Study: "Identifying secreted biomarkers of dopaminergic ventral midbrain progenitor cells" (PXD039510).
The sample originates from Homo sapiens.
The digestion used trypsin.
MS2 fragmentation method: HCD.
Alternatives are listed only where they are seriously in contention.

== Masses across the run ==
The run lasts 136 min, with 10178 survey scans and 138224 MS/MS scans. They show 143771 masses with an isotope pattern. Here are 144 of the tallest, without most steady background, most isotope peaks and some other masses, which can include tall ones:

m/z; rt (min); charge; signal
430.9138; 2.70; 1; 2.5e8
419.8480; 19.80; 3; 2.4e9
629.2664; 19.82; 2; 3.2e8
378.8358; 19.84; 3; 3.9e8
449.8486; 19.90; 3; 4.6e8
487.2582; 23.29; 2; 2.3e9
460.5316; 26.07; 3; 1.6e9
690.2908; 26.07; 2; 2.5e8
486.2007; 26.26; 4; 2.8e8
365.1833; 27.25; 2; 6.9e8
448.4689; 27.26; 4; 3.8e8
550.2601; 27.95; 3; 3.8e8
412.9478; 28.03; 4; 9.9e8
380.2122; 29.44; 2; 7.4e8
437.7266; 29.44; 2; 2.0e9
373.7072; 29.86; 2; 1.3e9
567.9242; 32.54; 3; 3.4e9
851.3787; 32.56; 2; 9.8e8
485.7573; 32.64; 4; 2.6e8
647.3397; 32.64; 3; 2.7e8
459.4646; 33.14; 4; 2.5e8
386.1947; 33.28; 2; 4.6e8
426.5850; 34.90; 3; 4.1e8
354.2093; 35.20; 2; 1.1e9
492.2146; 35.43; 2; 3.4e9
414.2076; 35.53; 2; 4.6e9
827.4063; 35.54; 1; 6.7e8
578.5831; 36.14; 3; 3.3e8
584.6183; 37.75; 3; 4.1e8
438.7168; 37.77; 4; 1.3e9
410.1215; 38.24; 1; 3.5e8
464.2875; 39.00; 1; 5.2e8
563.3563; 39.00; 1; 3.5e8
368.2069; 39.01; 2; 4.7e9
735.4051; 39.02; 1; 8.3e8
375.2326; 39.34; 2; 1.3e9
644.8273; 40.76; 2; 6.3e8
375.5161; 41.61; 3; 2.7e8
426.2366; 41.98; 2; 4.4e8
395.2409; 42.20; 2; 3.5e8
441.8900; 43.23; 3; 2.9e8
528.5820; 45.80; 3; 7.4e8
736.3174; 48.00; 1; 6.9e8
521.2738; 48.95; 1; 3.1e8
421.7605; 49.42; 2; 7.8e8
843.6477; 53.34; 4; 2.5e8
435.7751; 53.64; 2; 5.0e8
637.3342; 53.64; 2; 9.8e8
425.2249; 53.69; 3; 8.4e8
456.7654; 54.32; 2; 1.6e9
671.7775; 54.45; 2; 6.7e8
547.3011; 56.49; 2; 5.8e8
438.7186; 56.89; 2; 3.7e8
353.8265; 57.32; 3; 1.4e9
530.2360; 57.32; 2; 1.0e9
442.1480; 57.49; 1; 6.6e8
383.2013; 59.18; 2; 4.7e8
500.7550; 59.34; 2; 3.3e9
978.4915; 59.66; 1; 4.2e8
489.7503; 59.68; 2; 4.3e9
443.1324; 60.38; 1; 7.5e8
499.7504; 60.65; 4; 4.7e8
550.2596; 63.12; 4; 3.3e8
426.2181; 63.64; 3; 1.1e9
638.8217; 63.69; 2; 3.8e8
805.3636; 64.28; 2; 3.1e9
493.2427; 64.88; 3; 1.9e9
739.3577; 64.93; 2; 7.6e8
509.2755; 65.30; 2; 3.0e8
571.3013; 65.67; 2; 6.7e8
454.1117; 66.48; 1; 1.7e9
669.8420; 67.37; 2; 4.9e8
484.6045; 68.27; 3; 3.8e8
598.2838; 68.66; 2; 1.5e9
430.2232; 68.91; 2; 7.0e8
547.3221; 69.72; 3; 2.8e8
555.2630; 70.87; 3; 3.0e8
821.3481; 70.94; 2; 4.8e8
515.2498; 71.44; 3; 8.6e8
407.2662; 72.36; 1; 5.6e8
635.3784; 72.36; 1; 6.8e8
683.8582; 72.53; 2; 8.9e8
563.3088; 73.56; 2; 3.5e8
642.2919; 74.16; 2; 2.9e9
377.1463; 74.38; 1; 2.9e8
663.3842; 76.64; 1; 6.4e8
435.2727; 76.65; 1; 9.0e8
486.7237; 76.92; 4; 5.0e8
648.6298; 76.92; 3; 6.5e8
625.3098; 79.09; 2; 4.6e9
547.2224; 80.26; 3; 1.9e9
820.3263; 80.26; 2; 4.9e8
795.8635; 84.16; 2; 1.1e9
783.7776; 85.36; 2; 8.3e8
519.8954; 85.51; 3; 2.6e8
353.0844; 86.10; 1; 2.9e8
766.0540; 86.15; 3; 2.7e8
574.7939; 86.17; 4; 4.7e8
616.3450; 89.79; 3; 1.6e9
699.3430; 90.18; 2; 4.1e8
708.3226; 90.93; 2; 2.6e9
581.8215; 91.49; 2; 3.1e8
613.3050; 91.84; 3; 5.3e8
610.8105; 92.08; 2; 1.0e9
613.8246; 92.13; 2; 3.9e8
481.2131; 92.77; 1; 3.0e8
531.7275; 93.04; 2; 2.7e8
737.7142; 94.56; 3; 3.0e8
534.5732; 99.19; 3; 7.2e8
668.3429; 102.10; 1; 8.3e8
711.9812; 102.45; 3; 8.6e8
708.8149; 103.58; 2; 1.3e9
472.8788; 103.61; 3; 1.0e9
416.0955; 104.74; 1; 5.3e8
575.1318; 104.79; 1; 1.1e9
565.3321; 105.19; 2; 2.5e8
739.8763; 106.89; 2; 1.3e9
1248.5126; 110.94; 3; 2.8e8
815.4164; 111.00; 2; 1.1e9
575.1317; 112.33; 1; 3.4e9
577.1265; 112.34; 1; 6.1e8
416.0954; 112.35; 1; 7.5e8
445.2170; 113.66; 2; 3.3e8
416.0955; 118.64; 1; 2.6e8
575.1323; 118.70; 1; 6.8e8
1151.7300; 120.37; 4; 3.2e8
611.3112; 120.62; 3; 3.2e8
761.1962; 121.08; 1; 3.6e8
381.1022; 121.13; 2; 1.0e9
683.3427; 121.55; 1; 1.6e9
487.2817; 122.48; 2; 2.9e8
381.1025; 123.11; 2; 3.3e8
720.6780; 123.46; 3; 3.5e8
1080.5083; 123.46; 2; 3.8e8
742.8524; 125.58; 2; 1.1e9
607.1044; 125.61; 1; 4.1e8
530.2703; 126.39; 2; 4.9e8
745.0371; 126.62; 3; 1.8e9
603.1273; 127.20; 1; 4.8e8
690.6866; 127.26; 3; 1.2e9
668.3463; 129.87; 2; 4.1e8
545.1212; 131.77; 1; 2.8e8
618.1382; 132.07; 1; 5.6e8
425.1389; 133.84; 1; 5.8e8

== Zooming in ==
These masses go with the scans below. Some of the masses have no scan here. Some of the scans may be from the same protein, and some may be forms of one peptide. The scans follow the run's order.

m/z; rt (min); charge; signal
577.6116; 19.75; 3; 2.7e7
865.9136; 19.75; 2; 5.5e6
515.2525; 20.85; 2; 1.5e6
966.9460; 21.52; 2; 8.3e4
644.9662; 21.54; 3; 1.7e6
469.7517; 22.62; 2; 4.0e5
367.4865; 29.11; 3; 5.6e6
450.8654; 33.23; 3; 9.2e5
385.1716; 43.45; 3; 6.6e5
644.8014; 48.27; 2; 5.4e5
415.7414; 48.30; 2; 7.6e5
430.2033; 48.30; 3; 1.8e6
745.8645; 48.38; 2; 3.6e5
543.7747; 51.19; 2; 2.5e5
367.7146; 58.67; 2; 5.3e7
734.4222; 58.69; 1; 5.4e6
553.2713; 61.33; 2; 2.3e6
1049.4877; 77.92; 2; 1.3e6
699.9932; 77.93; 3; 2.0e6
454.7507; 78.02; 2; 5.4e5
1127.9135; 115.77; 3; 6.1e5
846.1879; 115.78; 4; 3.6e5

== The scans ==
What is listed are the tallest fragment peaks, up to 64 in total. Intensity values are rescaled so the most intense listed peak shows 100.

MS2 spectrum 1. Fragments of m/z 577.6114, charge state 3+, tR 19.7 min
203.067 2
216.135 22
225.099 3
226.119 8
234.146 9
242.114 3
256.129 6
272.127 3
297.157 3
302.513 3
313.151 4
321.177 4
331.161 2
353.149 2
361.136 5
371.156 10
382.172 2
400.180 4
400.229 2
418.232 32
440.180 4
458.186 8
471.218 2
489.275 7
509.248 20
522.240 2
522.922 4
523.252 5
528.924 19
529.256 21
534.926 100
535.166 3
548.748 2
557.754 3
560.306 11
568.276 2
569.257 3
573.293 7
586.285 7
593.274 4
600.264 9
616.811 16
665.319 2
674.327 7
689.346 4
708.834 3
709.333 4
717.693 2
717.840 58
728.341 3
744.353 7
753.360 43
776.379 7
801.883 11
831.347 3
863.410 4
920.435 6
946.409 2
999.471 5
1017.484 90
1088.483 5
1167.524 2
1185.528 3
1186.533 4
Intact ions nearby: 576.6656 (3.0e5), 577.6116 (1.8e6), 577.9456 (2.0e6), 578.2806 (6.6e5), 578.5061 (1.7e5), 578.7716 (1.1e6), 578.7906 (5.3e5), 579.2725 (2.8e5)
ID: GAPASDSKPGSSEAAPSSK (confidence 99%)
Marked peaks:
203.067 2 internal-SD
216.135 22 y2-H2O
225.099 3 ?
226.119 8 b3
234.146 9 y2
242.114 3 internal-PGS
256.129 6 internal-PAS
272.127 3 internal-EAA
297.157 3 b4
302.513 3 ?
313.151 4 internal-DSK-H2O
321.177 4 y3
331.161 2 internal-DSK
353.149 2 ?
361.136 5 internal-ASDS
371.156 10 internal-PASD
382.172 2 ?
400.180 4 ?
400.229 2 ?
418.232 32 y4
440.180 4 ?
458.186 8 internal-PASDS
471.218 2 ?
489.275 7 ?
509.248 20 y11++
522.240 2 ?
522.922 4 ?
523.252 5 ?
528.924 19 ?
529.256 21 ?
534.926 100 y17+++
535.166 3 ?
548.748 2 ?
557.754 3 ?
560.306 11 y6
568.276 2 ?
569.257 3 ?
573.293 7 y12++
586.285 7 internal-PASDSK
593.274 4 ?
600.264 9 ?
616.811 16 y13++
665.319 2 y14-H2O++
674.327 7 y14++
689.346 4 y7
708.834 3 y15-H2O++
709.333 4 y15-NH3++
717.693 2 ?
717.840 58 y15++
728.341 3 ?
744.353 7 y16-H2O++
753.360 43 y16++
776.379 7 y8
801.883 11 y17++
831.347 3 ?
863.410 4 y9
920.435 6 y10
946.409 2 ?
999.471 5 y11-H2O
1017.484 90 y11
1088.483 5 ?
1167.524 2 ?
1185.528 3 ?
1186.533 4 ?

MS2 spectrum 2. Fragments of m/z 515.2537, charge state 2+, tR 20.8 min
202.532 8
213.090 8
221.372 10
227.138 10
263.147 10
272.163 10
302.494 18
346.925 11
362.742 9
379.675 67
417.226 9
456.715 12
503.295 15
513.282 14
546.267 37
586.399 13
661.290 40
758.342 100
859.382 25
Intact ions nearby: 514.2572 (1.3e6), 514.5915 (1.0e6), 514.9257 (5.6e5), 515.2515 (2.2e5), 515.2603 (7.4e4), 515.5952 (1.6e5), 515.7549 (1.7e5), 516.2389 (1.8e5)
ID: VATPDEQNR (confidence 99%)
Marked peaks:
202.532 8 ?
213.090 8 ?
221.372 10 ?
227.138 10 ?
263.147 10 ?
272.163 10 b3
302.494 18 ?
346.925 11 ?
362.742 9 ?
379.675 67 y6++
417.226 9 y3
456.715 12 y8-H2O++
503.295 15 ?
513.282 14 ?
546.267 37 y4
586.399 13 ?
661.290 40 y5
758.342 100 y6
859.382 25 y7

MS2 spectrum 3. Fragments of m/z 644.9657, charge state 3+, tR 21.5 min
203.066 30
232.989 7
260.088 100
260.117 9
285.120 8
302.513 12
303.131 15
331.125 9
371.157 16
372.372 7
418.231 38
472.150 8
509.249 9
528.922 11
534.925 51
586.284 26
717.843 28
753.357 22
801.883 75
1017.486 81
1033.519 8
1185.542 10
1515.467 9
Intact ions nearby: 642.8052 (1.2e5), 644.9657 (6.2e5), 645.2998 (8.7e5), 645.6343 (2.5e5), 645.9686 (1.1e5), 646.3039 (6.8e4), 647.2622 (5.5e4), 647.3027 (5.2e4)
Compared with scan 1, the neutral mass is about 202.06 Da heavier. Shared peaks include that scan's y4, y11, y11++, y15++, y16++ and y17++.
ID: SDGAPASDSKPGSSEAAPSSK (confidence 90%)
Marked peaks:
203.066 30 b2
232.989 7 ?
260.088 100 b3
260.117 9 ?
285.120 8 ?
302.513 12 ?
303.131 15 a4
331.125 9 b4
371.157 16 internal-PASD
372.372 7 ?
418.231 38 y4
472.150 8 ?
509.249 9 y11++
528.922 11 ?
534.925 51 ?
586.284 26 internal-PASDSK
717.843 28 y15++
753.357 22 y16++
801.883 75 y17++
1017.486 81 y11
1033.519 8 ?
1185.542 10 ?
1515.467 9 ?

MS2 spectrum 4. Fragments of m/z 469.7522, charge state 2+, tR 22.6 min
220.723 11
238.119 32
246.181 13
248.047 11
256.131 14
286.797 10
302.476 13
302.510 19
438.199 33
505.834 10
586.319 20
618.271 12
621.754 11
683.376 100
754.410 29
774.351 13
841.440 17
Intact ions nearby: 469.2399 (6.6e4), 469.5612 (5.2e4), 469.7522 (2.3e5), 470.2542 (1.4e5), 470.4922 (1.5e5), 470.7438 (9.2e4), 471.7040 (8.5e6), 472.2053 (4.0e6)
ID: PSAPPQDVK (confidence 99%)
Marked peaks:
220.723 11 ?
238.119 32 b3-H2O
246.181 13 y2
248.047 11 ?
256.131 14 b3
286.797 10 ?
302.476 13 ?
302.510 19 ?
438.199 33 internal-PPQD
505.834 10 ?
586.319 20 y5
618.271 12 ?
621.754 11 ?
683.376 100 y6
754.410 29 y7
774.351 13 ?
841.440 17 y8

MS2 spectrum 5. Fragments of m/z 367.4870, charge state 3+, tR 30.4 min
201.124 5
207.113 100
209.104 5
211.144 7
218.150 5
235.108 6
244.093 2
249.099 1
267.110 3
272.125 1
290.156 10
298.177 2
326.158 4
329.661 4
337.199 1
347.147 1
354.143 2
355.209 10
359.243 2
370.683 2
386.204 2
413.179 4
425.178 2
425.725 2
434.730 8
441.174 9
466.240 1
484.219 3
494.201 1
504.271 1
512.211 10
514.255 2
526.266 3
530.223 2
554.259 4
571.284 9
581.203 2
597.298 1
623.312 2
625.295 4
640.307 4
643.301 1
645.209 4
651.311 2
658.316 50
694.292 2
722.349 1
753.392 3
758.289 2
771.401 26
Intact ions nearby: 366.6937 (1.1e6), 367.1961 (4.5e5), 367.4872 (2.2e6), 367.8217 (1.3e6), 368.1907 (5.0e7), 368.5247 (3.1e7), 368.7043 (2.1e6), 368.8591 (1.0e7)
ID: SVAMC[Carbamidomethyl]EM[Oxidation]EK (confidence 50%) / SVAM[Oxidation]C[Carbamidomethyl]EMEK (confidence 10%)
The doubt is over which residue is modified.
Marked peaks (first sequence): no assignments
Probably mixed in: SFPLSSEHAK (3+, m/z 368.19): y2 218.15, b2 235.11, y3 355.21, y5 571.28, y6 658.32, y7 771.40

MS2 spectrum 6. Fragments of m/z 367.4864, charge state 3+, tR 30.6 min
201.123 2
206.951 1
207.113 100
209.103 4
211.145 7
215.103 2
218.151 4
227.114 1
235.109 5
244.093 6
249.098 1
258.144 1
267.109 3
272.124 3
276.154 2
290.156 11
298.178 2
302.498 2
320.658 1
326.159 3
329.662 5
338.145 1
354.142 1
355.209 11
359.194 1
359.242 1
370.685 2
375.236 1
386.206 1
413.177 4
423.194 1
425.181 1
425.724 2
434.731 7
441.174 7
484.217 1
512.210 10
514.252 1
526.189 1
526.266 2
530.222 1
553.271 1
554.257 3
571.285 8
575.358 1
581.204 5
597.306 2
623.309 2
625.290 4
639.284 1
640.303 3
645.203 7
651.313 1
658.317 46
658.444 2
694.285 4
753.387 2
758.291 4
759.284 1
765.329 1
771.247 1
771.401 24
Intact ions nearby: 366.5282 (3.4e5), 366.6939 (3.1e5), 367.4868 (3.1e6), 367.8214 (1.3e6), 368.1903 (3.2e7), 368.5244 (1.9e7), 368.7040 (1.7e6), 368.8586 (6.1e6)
ID: SVAMC[Carbamidomethyl]EM[Oxidation]EK (confidence 80%)
Marked peaks:
201.123 2 ?
206.951 1 ?
207.113 100 ?
209.103 4 ?
211.145 7 ?
215.103 2 ?
218.151 4 ?
227.114 1 ?
235.109 5 ?
244.093 6 ?
249.098 1 ?
258.144 1 b3
267.109 3 ?
272.124 3 ?
276.154 2 y2
290.156 11 ?
298.178 2 ?
302.498 2 ?
320.658 1 ?
326.159 3 ?
329.662 5 ?
338.145 1 ?
354.142 1 ?
355.209 11 ?
359.194 1 y3-CH4SO
359.242 1 ?
370.685 2 ?
375.236 1 ?
386.206 1 ?
413.177 4 ?
423.194 1 y3
425.181 1 ?
425.724 2 ?
434.731 7 ?
441.174 7 ?
484.217 1 ?
512.210 10 ?
514.252 1 ?
526.189 1 ?
526.266 2 ?
530.222 1 ?
553.271 1 ?
554.257 3 ?
571.285 8 ?
575.358 1 ?
581.204 5 ?
597.306 2 ?
623.309 2 ?
625.290 4 ?
639.284 1 ?
640.303 3 ?
645.203 7 ?
651.313 1 ?
658.317 46 ?
658.444 2 ?
694.285 4 ?
753.387 2 ?
758.291 4 ?
759.284 1 ?
765.329 1 ?
771.247 1 ?
771.401 24 ?
Probably mixed in: SFPLSSEHAK (3+, m/z 368.19): y2 218.15, b2 235.11, y3 355.21, y5 571.29, y6 658.32, y7 771.40

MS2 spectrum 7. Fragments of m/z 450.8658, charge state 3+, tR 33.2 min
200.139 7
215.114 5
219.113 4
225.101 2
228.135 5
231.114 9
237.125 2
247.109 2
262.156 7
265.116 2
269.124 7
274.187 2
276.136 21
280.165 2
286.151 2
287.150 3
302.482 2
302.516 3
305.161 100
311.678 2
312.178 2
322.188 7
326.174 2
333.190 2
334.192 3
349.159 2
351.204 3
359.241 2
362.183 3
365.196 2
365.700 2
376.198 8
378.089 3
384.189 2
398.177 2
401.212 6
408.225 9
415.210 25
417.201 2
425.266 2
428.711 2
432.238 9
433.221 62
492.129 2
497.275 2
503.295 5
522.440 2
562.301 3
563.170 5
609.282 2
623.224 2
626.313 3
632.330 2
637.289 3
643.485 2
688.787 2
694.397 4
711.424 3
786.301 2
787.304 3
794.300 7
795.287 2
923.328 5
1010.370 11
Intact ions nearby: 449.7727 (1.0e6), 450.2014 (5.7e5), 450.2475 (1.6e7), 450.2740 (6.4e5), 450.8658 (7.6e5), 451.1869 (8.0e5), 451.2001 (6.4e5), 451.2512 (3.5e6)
ID: INISEGNC[Cysteinyl]PER (confidence 40%)
Marked peaks:
200.139 7 a2
215.114 5 ?
219.113 4 ?
225.101 2 ?
228.135 5 b2
231.114 9 ?
237.125 2 ?
247.109 2 ?
262.156 7 ?
265.116 2 ?
269.124 7 ?
274.187 2 ?
276.136 21 ?
280.165 2 ?
286.151 2 y2-H2O
287.150 3 ?
302.482 2 ?
302.516 3 ?
305.161 100 ?
311.678 2 ?
312.178 2 ?
322.188 7 ?
326.174 2 ?
333.190 2 ?
334.192 3 ?
349.159 2 ?
351.204 3 ?
359.241 2 ?
362.183 3 ?
365.196 2 ?
365.700 2 ?
376.198 8 ?
378.089 3 ?
384.189 2 y3-NH3
398.177 2 ?
401.212 6 y3
408.225 9 ?
415.210 25 ?
417.201 2 ?
425.266 2 ?
428.711 2 ?
432.238 9 ?
433.221 62 ?
492.129 2 ?
497.275 2 ?
503.295 5 ?
522.440 2 ?
562.301 3 ?
563.170 5 ?
609.282 2 ?
623.224 2 y4
626.313 3 ?
632.330 2 ?
637.289 3 ?
643.485 2 ?
688.787 2 ?
694.397 4 ?
711.424 3 ?
786.301 2 ?
787.304 3 ?
794.300 7 y6
795.287 2 ?
923.328 5 y7
1010.370 11 y8

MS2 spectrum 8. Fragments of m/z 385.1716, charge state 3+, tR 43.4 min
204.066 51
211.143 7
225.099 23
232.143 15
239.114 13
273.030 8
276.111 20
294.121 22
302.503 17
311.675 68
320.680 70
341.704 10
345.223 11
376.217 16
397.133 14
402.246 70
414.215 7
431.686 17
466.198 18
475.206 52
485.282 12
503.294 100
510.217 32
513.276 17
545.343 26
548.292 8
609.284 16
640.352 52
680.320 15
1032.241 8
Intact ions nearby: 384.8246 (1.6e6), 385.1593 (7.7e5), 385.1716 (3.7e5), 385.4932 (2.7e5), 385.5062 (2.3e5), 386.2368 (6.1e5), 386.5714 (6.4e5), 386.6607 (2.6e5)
ID: SDDGVAVIC[Cysteinyl]R (confidence 30%)
Marked peaks:
204.066 51 ?
211.143 7 ?
225.099 23 ?
232.143 15 ?
239.114 13 ?
273.030 8 ?
276.111 20 ?
294.121 22 ?
302.503 17 ?
311.675 68 ?
320.680 70 ?
341.704 10 ?
345.223 11 ?
376.217 16 ?
397.133 14 y2
402.246 70 ?
414.215 7 ?
431.686 17 ?
466.198 18 ?
475.206 52 ?
485.282 12 ?
503.294 100 ?
510.217 32 y3
513.276 17 ?
545.343 26 ?
548.292 8 ?
609.284 16 y4
640.352 52 ?
680.320 15 y5
1032.241 8 ?

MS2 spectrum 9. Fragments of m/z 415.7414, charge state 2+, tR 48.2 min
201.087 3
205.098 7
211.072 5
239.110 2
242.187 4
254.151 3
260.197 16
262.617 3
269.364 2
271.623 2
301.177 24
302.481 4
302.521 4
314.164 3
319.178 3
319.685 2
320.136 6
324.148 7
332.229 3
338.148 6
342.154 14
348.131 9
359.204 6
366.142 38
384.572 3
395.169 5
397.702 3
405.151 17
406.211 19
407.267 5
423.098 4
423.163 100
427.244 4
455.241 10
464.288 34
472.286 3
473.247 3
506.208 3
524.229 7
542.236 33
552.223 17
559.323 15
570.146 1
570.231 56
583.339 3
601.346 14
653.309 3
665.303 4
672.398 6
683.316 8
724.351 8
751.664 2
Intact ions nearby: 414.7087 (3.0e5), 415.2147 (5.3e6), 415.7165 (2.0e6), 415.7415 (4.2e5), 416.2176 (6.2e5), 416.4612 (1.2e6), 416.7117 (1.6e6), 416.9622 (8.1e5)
ID: ASLSLPSR (confidence 45%)
Marked peaks:
201.087 3 ?
205.098 7 ?
211.072 5 ?
239.110 2 ?
242.187 4 ?
254.151 3 b3-H2O
260.197 16 ?
262.617 3 ?
269.364 2 ?
271.623 2 ?
301.177 24 ?
302.481 4 ?
302.521 4 ?
314.164 3 ?
319.178 3 ?
319.685 2 ?
320.136 6 ?
324.148 7 ?
332.229 3 ?
338.148 6 ?
342.154 14 ?
348.131 9 ?
359.204 6 y3
366.142 38 ?
384.572 3 ?
395.169 5 ?
397.702 3 ?
405.151 17 ?
406.211 19 ?
407.267 5 ?
423.098 4 ?
423.163 100 ?
427.244 4 ?
455.241 10 ?
464.288 34 ?
472.286 3 b5
473.247 3 ?
506.208 3 ?
524.229 7 ?
542.236 33 ?
552.223 17 ?
559.323 15 y5
570.146 1 ?
570.231 56 ?
583.339 3 ?
601.346 14 ?
653.309 3 ?
665.303 4 ?
672.398 6 y6
683.316 8 ?
724.351 8 ?
751.664 2 ?

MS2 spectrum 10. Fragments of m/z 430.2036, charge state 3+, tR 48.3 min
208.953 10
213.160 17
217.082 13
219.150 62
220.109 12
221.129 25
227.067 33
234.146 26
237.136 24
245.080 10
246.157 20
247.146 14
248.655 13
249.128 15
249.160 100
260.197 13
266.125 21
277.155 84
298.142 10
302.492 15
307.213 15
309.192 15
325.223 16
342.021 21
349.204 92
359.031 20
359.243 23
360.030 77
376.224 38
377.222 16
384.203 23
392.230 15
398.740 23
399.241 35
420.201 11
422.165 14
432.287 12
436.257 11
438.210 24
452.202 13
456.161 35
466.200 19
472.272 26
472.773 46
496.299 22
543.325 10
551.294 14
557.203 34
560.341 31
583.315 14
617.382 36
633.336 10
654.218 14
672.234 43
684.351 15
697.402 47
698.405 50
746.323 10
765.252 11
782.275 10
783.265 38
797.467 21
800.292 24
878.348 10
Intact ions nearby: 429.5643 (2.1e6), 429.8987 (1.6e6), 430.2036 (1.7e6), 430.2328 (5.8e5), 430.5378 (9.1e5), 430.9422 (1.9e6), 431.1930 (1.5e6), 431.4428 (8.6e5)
ID: YIVLQDTC[Cysteinyl]SK (confidence 90%)
Marked peaks:
208.953 10 ?
213.160 17 ?
217.082 13 ?
219.150 62 ?
220.109 12 ?
221.129 25 ?
227.067 33 ?
234.146 26 y2
237.136 24 ?
245.080 10 ?
246.157 20 ?
247.146 14 ?
248.655 13 ?
249.128 15 ?
249.160 100 a2
260.197 13 ?
266.125 21 ?
277.155 84 b2
298.142 10 ?
302.492 15 ?
307.213 15 ?
309.192 15 ?
325.223 16 ?
342.021 21 ?
349.204 92 ?
359.031 20 ?
359.243 23 ?
360.030 77 ?
376.224 38 b3
377.222 16 ?
384.203 23 ?
392.230 15 ?
398.740 23 ?
399.241 35 ?
420.201 11 ?
422.165 14 ?
432.287 12 ?
436.257 11 ?
438.210 24 ?
452.202 13 ?
456.161 35 y3
466.200 19 ?
472.272 26 ?
472.773 46 ?
496.299 22 ?
543.325 10 ?
551.294 14 ?
557.203 34 y4
560.341 31 ?
583.315 14 ?
617.382 36 ?
633.336 10 ?
654.218 14 y5-H2O
672.234 43 y5
684.351 15 ?
697.402 47 ?
698.405 50 ?
746.323 10 ?
765.252 11 ?
782.275 10 y6-H2O
783.265 38 y6-NH3
797.467 21 ?
800.292 24 y6
878.348 10 ?

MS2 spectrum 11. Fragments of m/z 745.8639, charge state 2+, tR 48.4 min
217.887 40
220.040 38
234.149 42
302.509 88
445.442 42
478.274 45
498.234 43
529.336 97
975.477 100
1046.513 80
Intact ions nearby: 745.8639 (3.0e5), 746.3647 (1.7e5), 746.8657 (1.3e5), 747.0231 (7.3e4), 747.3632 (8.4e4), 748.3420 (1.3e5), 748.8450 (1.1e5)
ID: SAGTQAGEEMPVVSK (confidence 90%)
Marked peaks:
217.887 40 ?
220.040 38 ?
234.149 42 y2
302.509 88 ?
445.442 42 ?
478.274 45 ?
498.234 43 b6-H2O
529.336 97 y5
975.477 100 y9
1046.513 80 y10

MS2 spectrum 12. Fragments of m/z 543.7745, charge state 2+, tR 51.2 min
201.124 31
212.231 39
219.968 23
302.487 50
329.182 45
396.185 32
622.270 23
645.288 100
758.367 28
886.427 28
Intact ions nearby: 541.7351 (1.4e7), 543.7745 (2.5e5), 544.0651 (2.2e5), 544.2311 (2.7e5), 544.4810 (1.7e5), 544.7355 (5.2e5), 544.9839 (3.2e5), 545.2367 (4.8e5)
ID: SIQIPEEDR (confidence 90%)
Marked peaks:
201.124 31 b2
212.231 39 ?
219.968 23 ?
302.487 50 ?
329.182 45 b3
396.185 32 ?
622.270 23 ?
645.288 100 y5
758.367 28 y6
886.427 28 y7

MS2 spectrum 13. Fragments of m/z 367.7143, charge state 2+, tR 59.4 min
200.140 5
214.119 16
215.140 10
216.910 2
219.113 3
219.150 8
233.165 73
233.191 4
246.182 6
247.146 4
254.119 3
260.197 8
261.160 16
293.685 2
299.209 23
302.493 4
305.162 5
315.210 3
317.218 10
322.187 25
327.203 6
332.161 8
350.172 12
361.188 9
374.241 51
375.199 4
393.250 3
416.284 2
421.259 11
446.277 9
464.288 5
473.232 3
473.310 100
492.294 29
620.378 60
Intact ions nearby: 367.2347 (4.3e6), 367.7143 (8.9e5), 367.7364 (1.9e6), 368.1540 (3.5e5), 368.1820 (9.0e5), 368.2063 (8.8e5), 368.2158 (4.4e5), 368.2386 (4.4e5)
ID: NFVGKVA (confidence 95%)
Marked peaks:
200.140 5 ?
214.119 16 ?
215.140 10 ?
216.910 2 ?
219.113 3 ?
219.150 8 internal-FV-CO
233.165 73 ?
233.191 4 ?
246.182 6 ?
247.146 4 internal-FV
254.119 3 ?
260.197 8 ?
261.160 16 ?
293.685 2 ?
299.209 23 y3-H2O
302.493 4 ?
305.162 5 ?
315.210 3 ?
317.218 10 y3
322.187 25 ?
327.203 6 ?
332.161 8 ?
350.172 12 ?
361.188 9 b3
374.241 51 y4
375.199 4 ?
393.250 3 ?
416.284 2 ?
421.259 11 ?
446.277 9 ?
464.288 5 ?
473.232 3 ?
473.310 100 y5
492.294 29 ?
620.378 60 y6

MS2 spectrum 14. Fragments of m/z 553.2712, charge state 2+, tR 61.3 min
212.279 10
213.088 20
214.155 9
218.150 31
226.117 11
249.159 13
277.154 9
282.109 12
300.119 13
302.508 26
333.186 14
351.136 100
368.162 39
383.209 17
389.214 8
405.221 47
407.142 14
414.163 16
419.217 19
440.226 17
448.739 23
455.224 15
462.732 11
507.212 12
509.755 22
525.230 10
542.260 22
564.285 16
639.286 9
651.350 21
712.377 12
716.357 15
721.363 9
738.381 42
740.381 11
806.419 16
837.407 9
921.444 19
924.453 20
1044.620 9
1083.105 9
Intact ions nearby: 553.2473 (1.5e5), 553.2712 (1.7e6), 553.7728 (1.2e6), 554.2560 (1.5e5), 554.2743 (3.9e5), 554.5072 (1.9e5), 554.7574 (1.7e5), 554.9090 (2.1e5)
ID: SPDNKPVWY (confidence 99%)
Marked peaks:
212.279 10 ?
213.088 20 ?
214.155 9 ?
218.150 31 ?
226.117 11 ?
249.159 13 ?
277.154 9 ?
282.109 12 b3-H2O
300.119 13 b3
302.508 26 ?
333.186 14 ?
351.136 100 ?
368.162 39 y2
383.209 17 internal-PVW
389.214 8 ?
405.221 47 ?
407.142 14 ?
414.163 16 b4
419.217 19 ?
440.226 17 ?
448.739 23 ?
455.224 15 internal-PDNK
462.732 11 b8++
507.212 12 ?
509.755 22 y8++
525.230 10 b5-NH3
542.260 22 b5
564.285 16 y4
639.286 9 ?
651.350 21 internal-PDNKPV
712.377 12 ?
716.357 15 ?
721.363 9 b7-NH3
738.381 42 b7
740.381 11 ?
806.419 16 y6
837.407 9 ?
921.444 19 y7
924.453 20 b8
1044.620 9 ?
1083.105 9 ?

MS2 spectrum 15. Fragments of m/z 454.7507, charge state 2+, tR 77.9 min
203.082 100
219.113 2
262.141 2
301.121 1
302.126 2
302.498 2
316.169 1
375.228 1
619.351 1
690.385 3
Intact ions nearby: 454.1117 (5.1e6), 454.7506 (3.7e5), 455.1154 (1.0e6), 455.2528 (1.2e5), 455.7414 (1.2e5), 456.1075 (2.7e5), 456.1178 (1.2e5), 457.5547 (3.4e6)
ID: AFAMIIDK (confidence 90%)
Marked peaks:
203.082 100 ?
219.113 2 b2
262.141 2 y2
301.121 1 ?
302.126 2 ?
302.498 2 ?
316.169 1 ?
375.228 1 y3
619.351 1 y5
690.385 3 y6

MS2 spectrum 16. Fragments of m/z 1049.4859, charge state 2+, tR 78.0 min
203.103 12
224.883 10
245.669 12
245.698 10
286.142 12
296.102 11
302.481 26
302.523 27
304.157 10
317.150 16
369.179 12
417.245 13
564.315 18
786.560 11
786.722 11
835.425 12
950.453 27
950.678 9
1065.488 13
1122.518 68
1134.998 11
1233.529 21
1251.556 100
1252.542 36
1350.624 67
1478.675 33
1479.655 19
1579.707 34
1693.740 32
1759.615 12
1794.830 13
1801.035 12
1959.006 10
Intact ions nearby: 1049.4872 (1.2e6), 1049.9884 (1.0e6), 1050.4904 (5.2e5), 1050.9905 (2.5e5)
ID: TTTTNTQVEGDDEAAFLER (confidence 99%)
Marked peaks:
203.103 12 b2
224.883 10 ?
245.669 12 ?
245.698 10 ?
286.142 12 b3-H2O
296.102 11 ?
302.481 26 ?
302.523 27 ?
304.157 10 y2
317.150 16 ?
369.179 12 ?
417.245 13 y3
564.315 18 y4
786.560 11 ?
786.722 11 ?
835.425 12 y7
950.453 27 y8
950.678 9 ?
1065.488 13 y9
1122.518 68 y10
1134.998 11 ?
1233.529 21 y11-H2O
1251.556 100 y11
1252.542 36 ?
1350.624 67 y12
1478.675 33 y13
1479.655 19 ?
1579.707 34 y14
1693.740 32 y15
1759.615 12 ?
1794.830 13 b17
1801.035 12 ?
1959.006 10 ?

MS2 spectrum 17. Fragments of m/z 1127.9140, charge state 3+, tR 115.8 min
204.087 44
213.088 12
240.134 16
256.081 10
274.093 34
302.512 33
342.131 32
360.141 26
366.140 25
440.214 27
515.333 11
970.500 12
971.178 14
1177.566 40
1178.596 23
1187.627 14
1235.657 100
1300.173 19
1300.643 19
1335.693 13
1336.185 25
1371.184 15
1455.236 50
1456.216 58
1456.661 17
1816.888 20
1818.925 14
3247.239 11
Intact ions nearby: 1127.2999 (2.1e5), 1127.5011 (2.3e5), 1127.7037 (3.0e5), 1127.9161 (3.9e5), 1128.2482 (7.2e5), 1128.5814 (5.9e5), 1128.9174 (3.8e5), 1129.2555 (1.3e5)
ID: ETELPAAAEPGAENALTLQGLKPDTAYDLQVR (confidence 90%)
Marked peaks:
204.087 44 ?
213.088 12 b2-H2O
240.134 16 internal-PAA
256.081 10 ?
274.093 34 ?
302.512 33 ?
342.131 32 b3-H2O
360.141 26 b3
366.140 25 ?
440.214 27 internal-PAAAE
515.333 11 y4
970.500 12 ?
971.178 14 ?
1177.566 40 y10
1178.596 23 y22-NH3++
1187.627 14 ?
1235.657 100 y23++
1300.173 19 y24++
1300.643 19 ?
1335.693 13 y25++
1336.185 25 y25++ iso1
1371.184 15 y26++
1455.236 50 y28++
1456.216 58 ?
1456.661 17 ?
1816.888 20 ?
1818.925 14 ?
3247.239 11 ?

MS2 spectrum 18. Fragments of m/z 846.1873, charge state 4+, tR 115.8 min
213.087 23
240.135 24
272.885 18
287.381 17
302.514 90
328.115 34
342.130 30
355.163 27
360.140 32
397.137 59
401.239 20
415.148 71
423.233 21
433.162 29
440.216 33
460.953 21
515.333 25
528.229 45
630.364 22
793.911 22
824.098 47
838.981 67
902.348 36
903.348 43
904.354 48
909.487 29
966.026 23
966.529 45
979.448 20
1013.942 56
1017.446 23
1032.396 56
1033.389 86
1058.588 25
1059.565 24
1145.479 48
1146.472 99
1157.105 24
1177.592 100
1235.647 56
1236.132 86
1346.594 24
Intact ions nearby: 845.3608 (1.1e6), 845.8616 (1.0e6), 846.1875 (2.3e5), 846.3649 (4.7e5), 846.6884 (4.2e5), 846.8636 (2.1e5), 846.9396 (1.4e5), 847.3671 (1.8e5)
The same neutral mass as scan 17, at another charge and at about the same time. Recurring here: scan 17's b3, y4, y10 and y23++.
ID: ETELPAAAEPGAENALTLQGLKPDTAYDLQVR (confidence 90%)
Marked peaks:
213.087 23 b2-H2O
240.135 24 internal-PAA
272.885 18 ?
287.381 17 ?
302.514 90 ?
328.115 34 ?
342.130 30 b3-H2O
355.163 27 internal-AEPG
360.140 32 b3
397.137 59 ?
401.239 20 ?
415.148 71 ?
423.233 21 ?
433.162 29 ?
440.216 33 internal-PAAAE
460.953 21 ?
515.333 25 y4
528.229 45 ?
630.364 22 y5
793.911 22 y14-NH3++
824.098 47 y23+++
838.981 67 ?
902.348 36 ?
903.348 43 ?
904.354 48 ?
909.487 29 y16++
966.026 23 y17++
966.529 45 y17++ iso1
979.448 20 ?
1013.942 56 ?
1017.446 23 ?
1032.396 56 ?
1033.389 86 ?
1058.588 25 y19++
1059.565 24 ?
1145.479 48 ?
1146.472 99 ?
1157.105 24 ?
1177.592 100 y10
1235.647 56 y23++
1236.132 86 ?
1346.594 24 ?

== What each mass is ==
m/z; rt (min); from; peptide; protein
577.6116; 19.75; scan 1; GAPASDSKPGSSEAAPSSK; BASP1
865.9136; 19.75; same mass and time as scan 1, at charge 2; GAPASDSKPGSSEAAPSSK; BASP1
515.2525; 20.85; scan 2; VATPDEQNR; ATRN
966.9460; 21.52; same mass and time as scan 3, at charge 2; SDGAPASDSKPGSSEAAPSSK; BASP1
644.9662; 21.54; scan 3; SDGAPASDSKPGSSEAAPSSK; BASP1
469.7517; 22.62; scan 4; PSAPPQDVK; PTPRS
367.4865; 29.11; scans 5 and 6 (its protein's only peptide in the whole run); SVAMC[Carbamidomethyl]EM[Oxidation]EK (uncertain); ROCK1, if the peptide is right (rests on one peptide)
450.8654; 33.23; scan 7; INISEGNC[Cysteinyl]PER (only a guess); PCBP1 (or a close relative), if the peptide is right
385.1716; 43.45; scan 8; SDDGVAVIC[Cysteinyl]R (only a guess); CADM2, if the peptide is right
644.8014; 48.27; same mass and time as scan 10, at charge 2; YIVLQDTC[Cysteinyl]SK; COL5A2
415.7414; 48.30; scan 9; ASLSLPSR (only a guess); CALD1 (or a close relative), if the peptide is right
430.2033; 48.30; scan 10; YIVLQDTC[Cysteinyl]SK; COL5A2
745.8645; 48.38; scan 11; SAGTQAGEEMPVVSK; ATRN
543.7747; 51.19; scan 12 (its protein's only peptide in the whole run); SIQIPEEDR; VEGFD (rests on one peptide)
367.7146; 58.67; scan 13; NFVGKVA; COCH
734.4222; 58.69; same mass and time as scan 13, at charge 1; NFVGKVA; COCH
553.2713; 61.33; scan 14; SPDNKPVWY; COL5A2
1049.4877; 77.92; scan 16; TTTTNTQVEGDDEAAFLER; CALD1
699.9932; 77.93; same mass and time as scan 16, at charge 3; TTTTNTQVEGDDEAAFLER; CALD1
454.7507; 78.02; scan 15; AFAMIIDK; PCBP1 (or a close relative)
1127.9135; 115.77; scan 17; ETELPAAAEPGAENALTLQGLKPDTAYDLQVR; PTPRS
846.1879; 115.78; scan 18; ETELPAAAEPGAENALTLQGLKPDTAYDLQVR; PTPRS

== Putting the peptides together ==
- Scans 1 and 3: 2 peptides of Brain acid soluble protein 1 (BASP1, P80723). These scans cover residues 164-184 of its 227 residues.
- Scans 2 and 11: 2 peptides of Attractin (ATRN, O75882). These scans cover residues 1183-1191 and 1214-1228 of its 1429 residues.
- Scans 4, 17 and 18: 2 peptides of Receptor-type tyrosine-protein phosphatase S (PTPRS, Q13332). These scans cover residues 618-626 and 980-1011 of its 1948 residues.
- Scans 10 and 14: 2 peptides of Collagen alpha-2(V) chain (COL5A2, P05997). These scans cover residues 1354-1362 and 1443-1452 of its 1499 residues.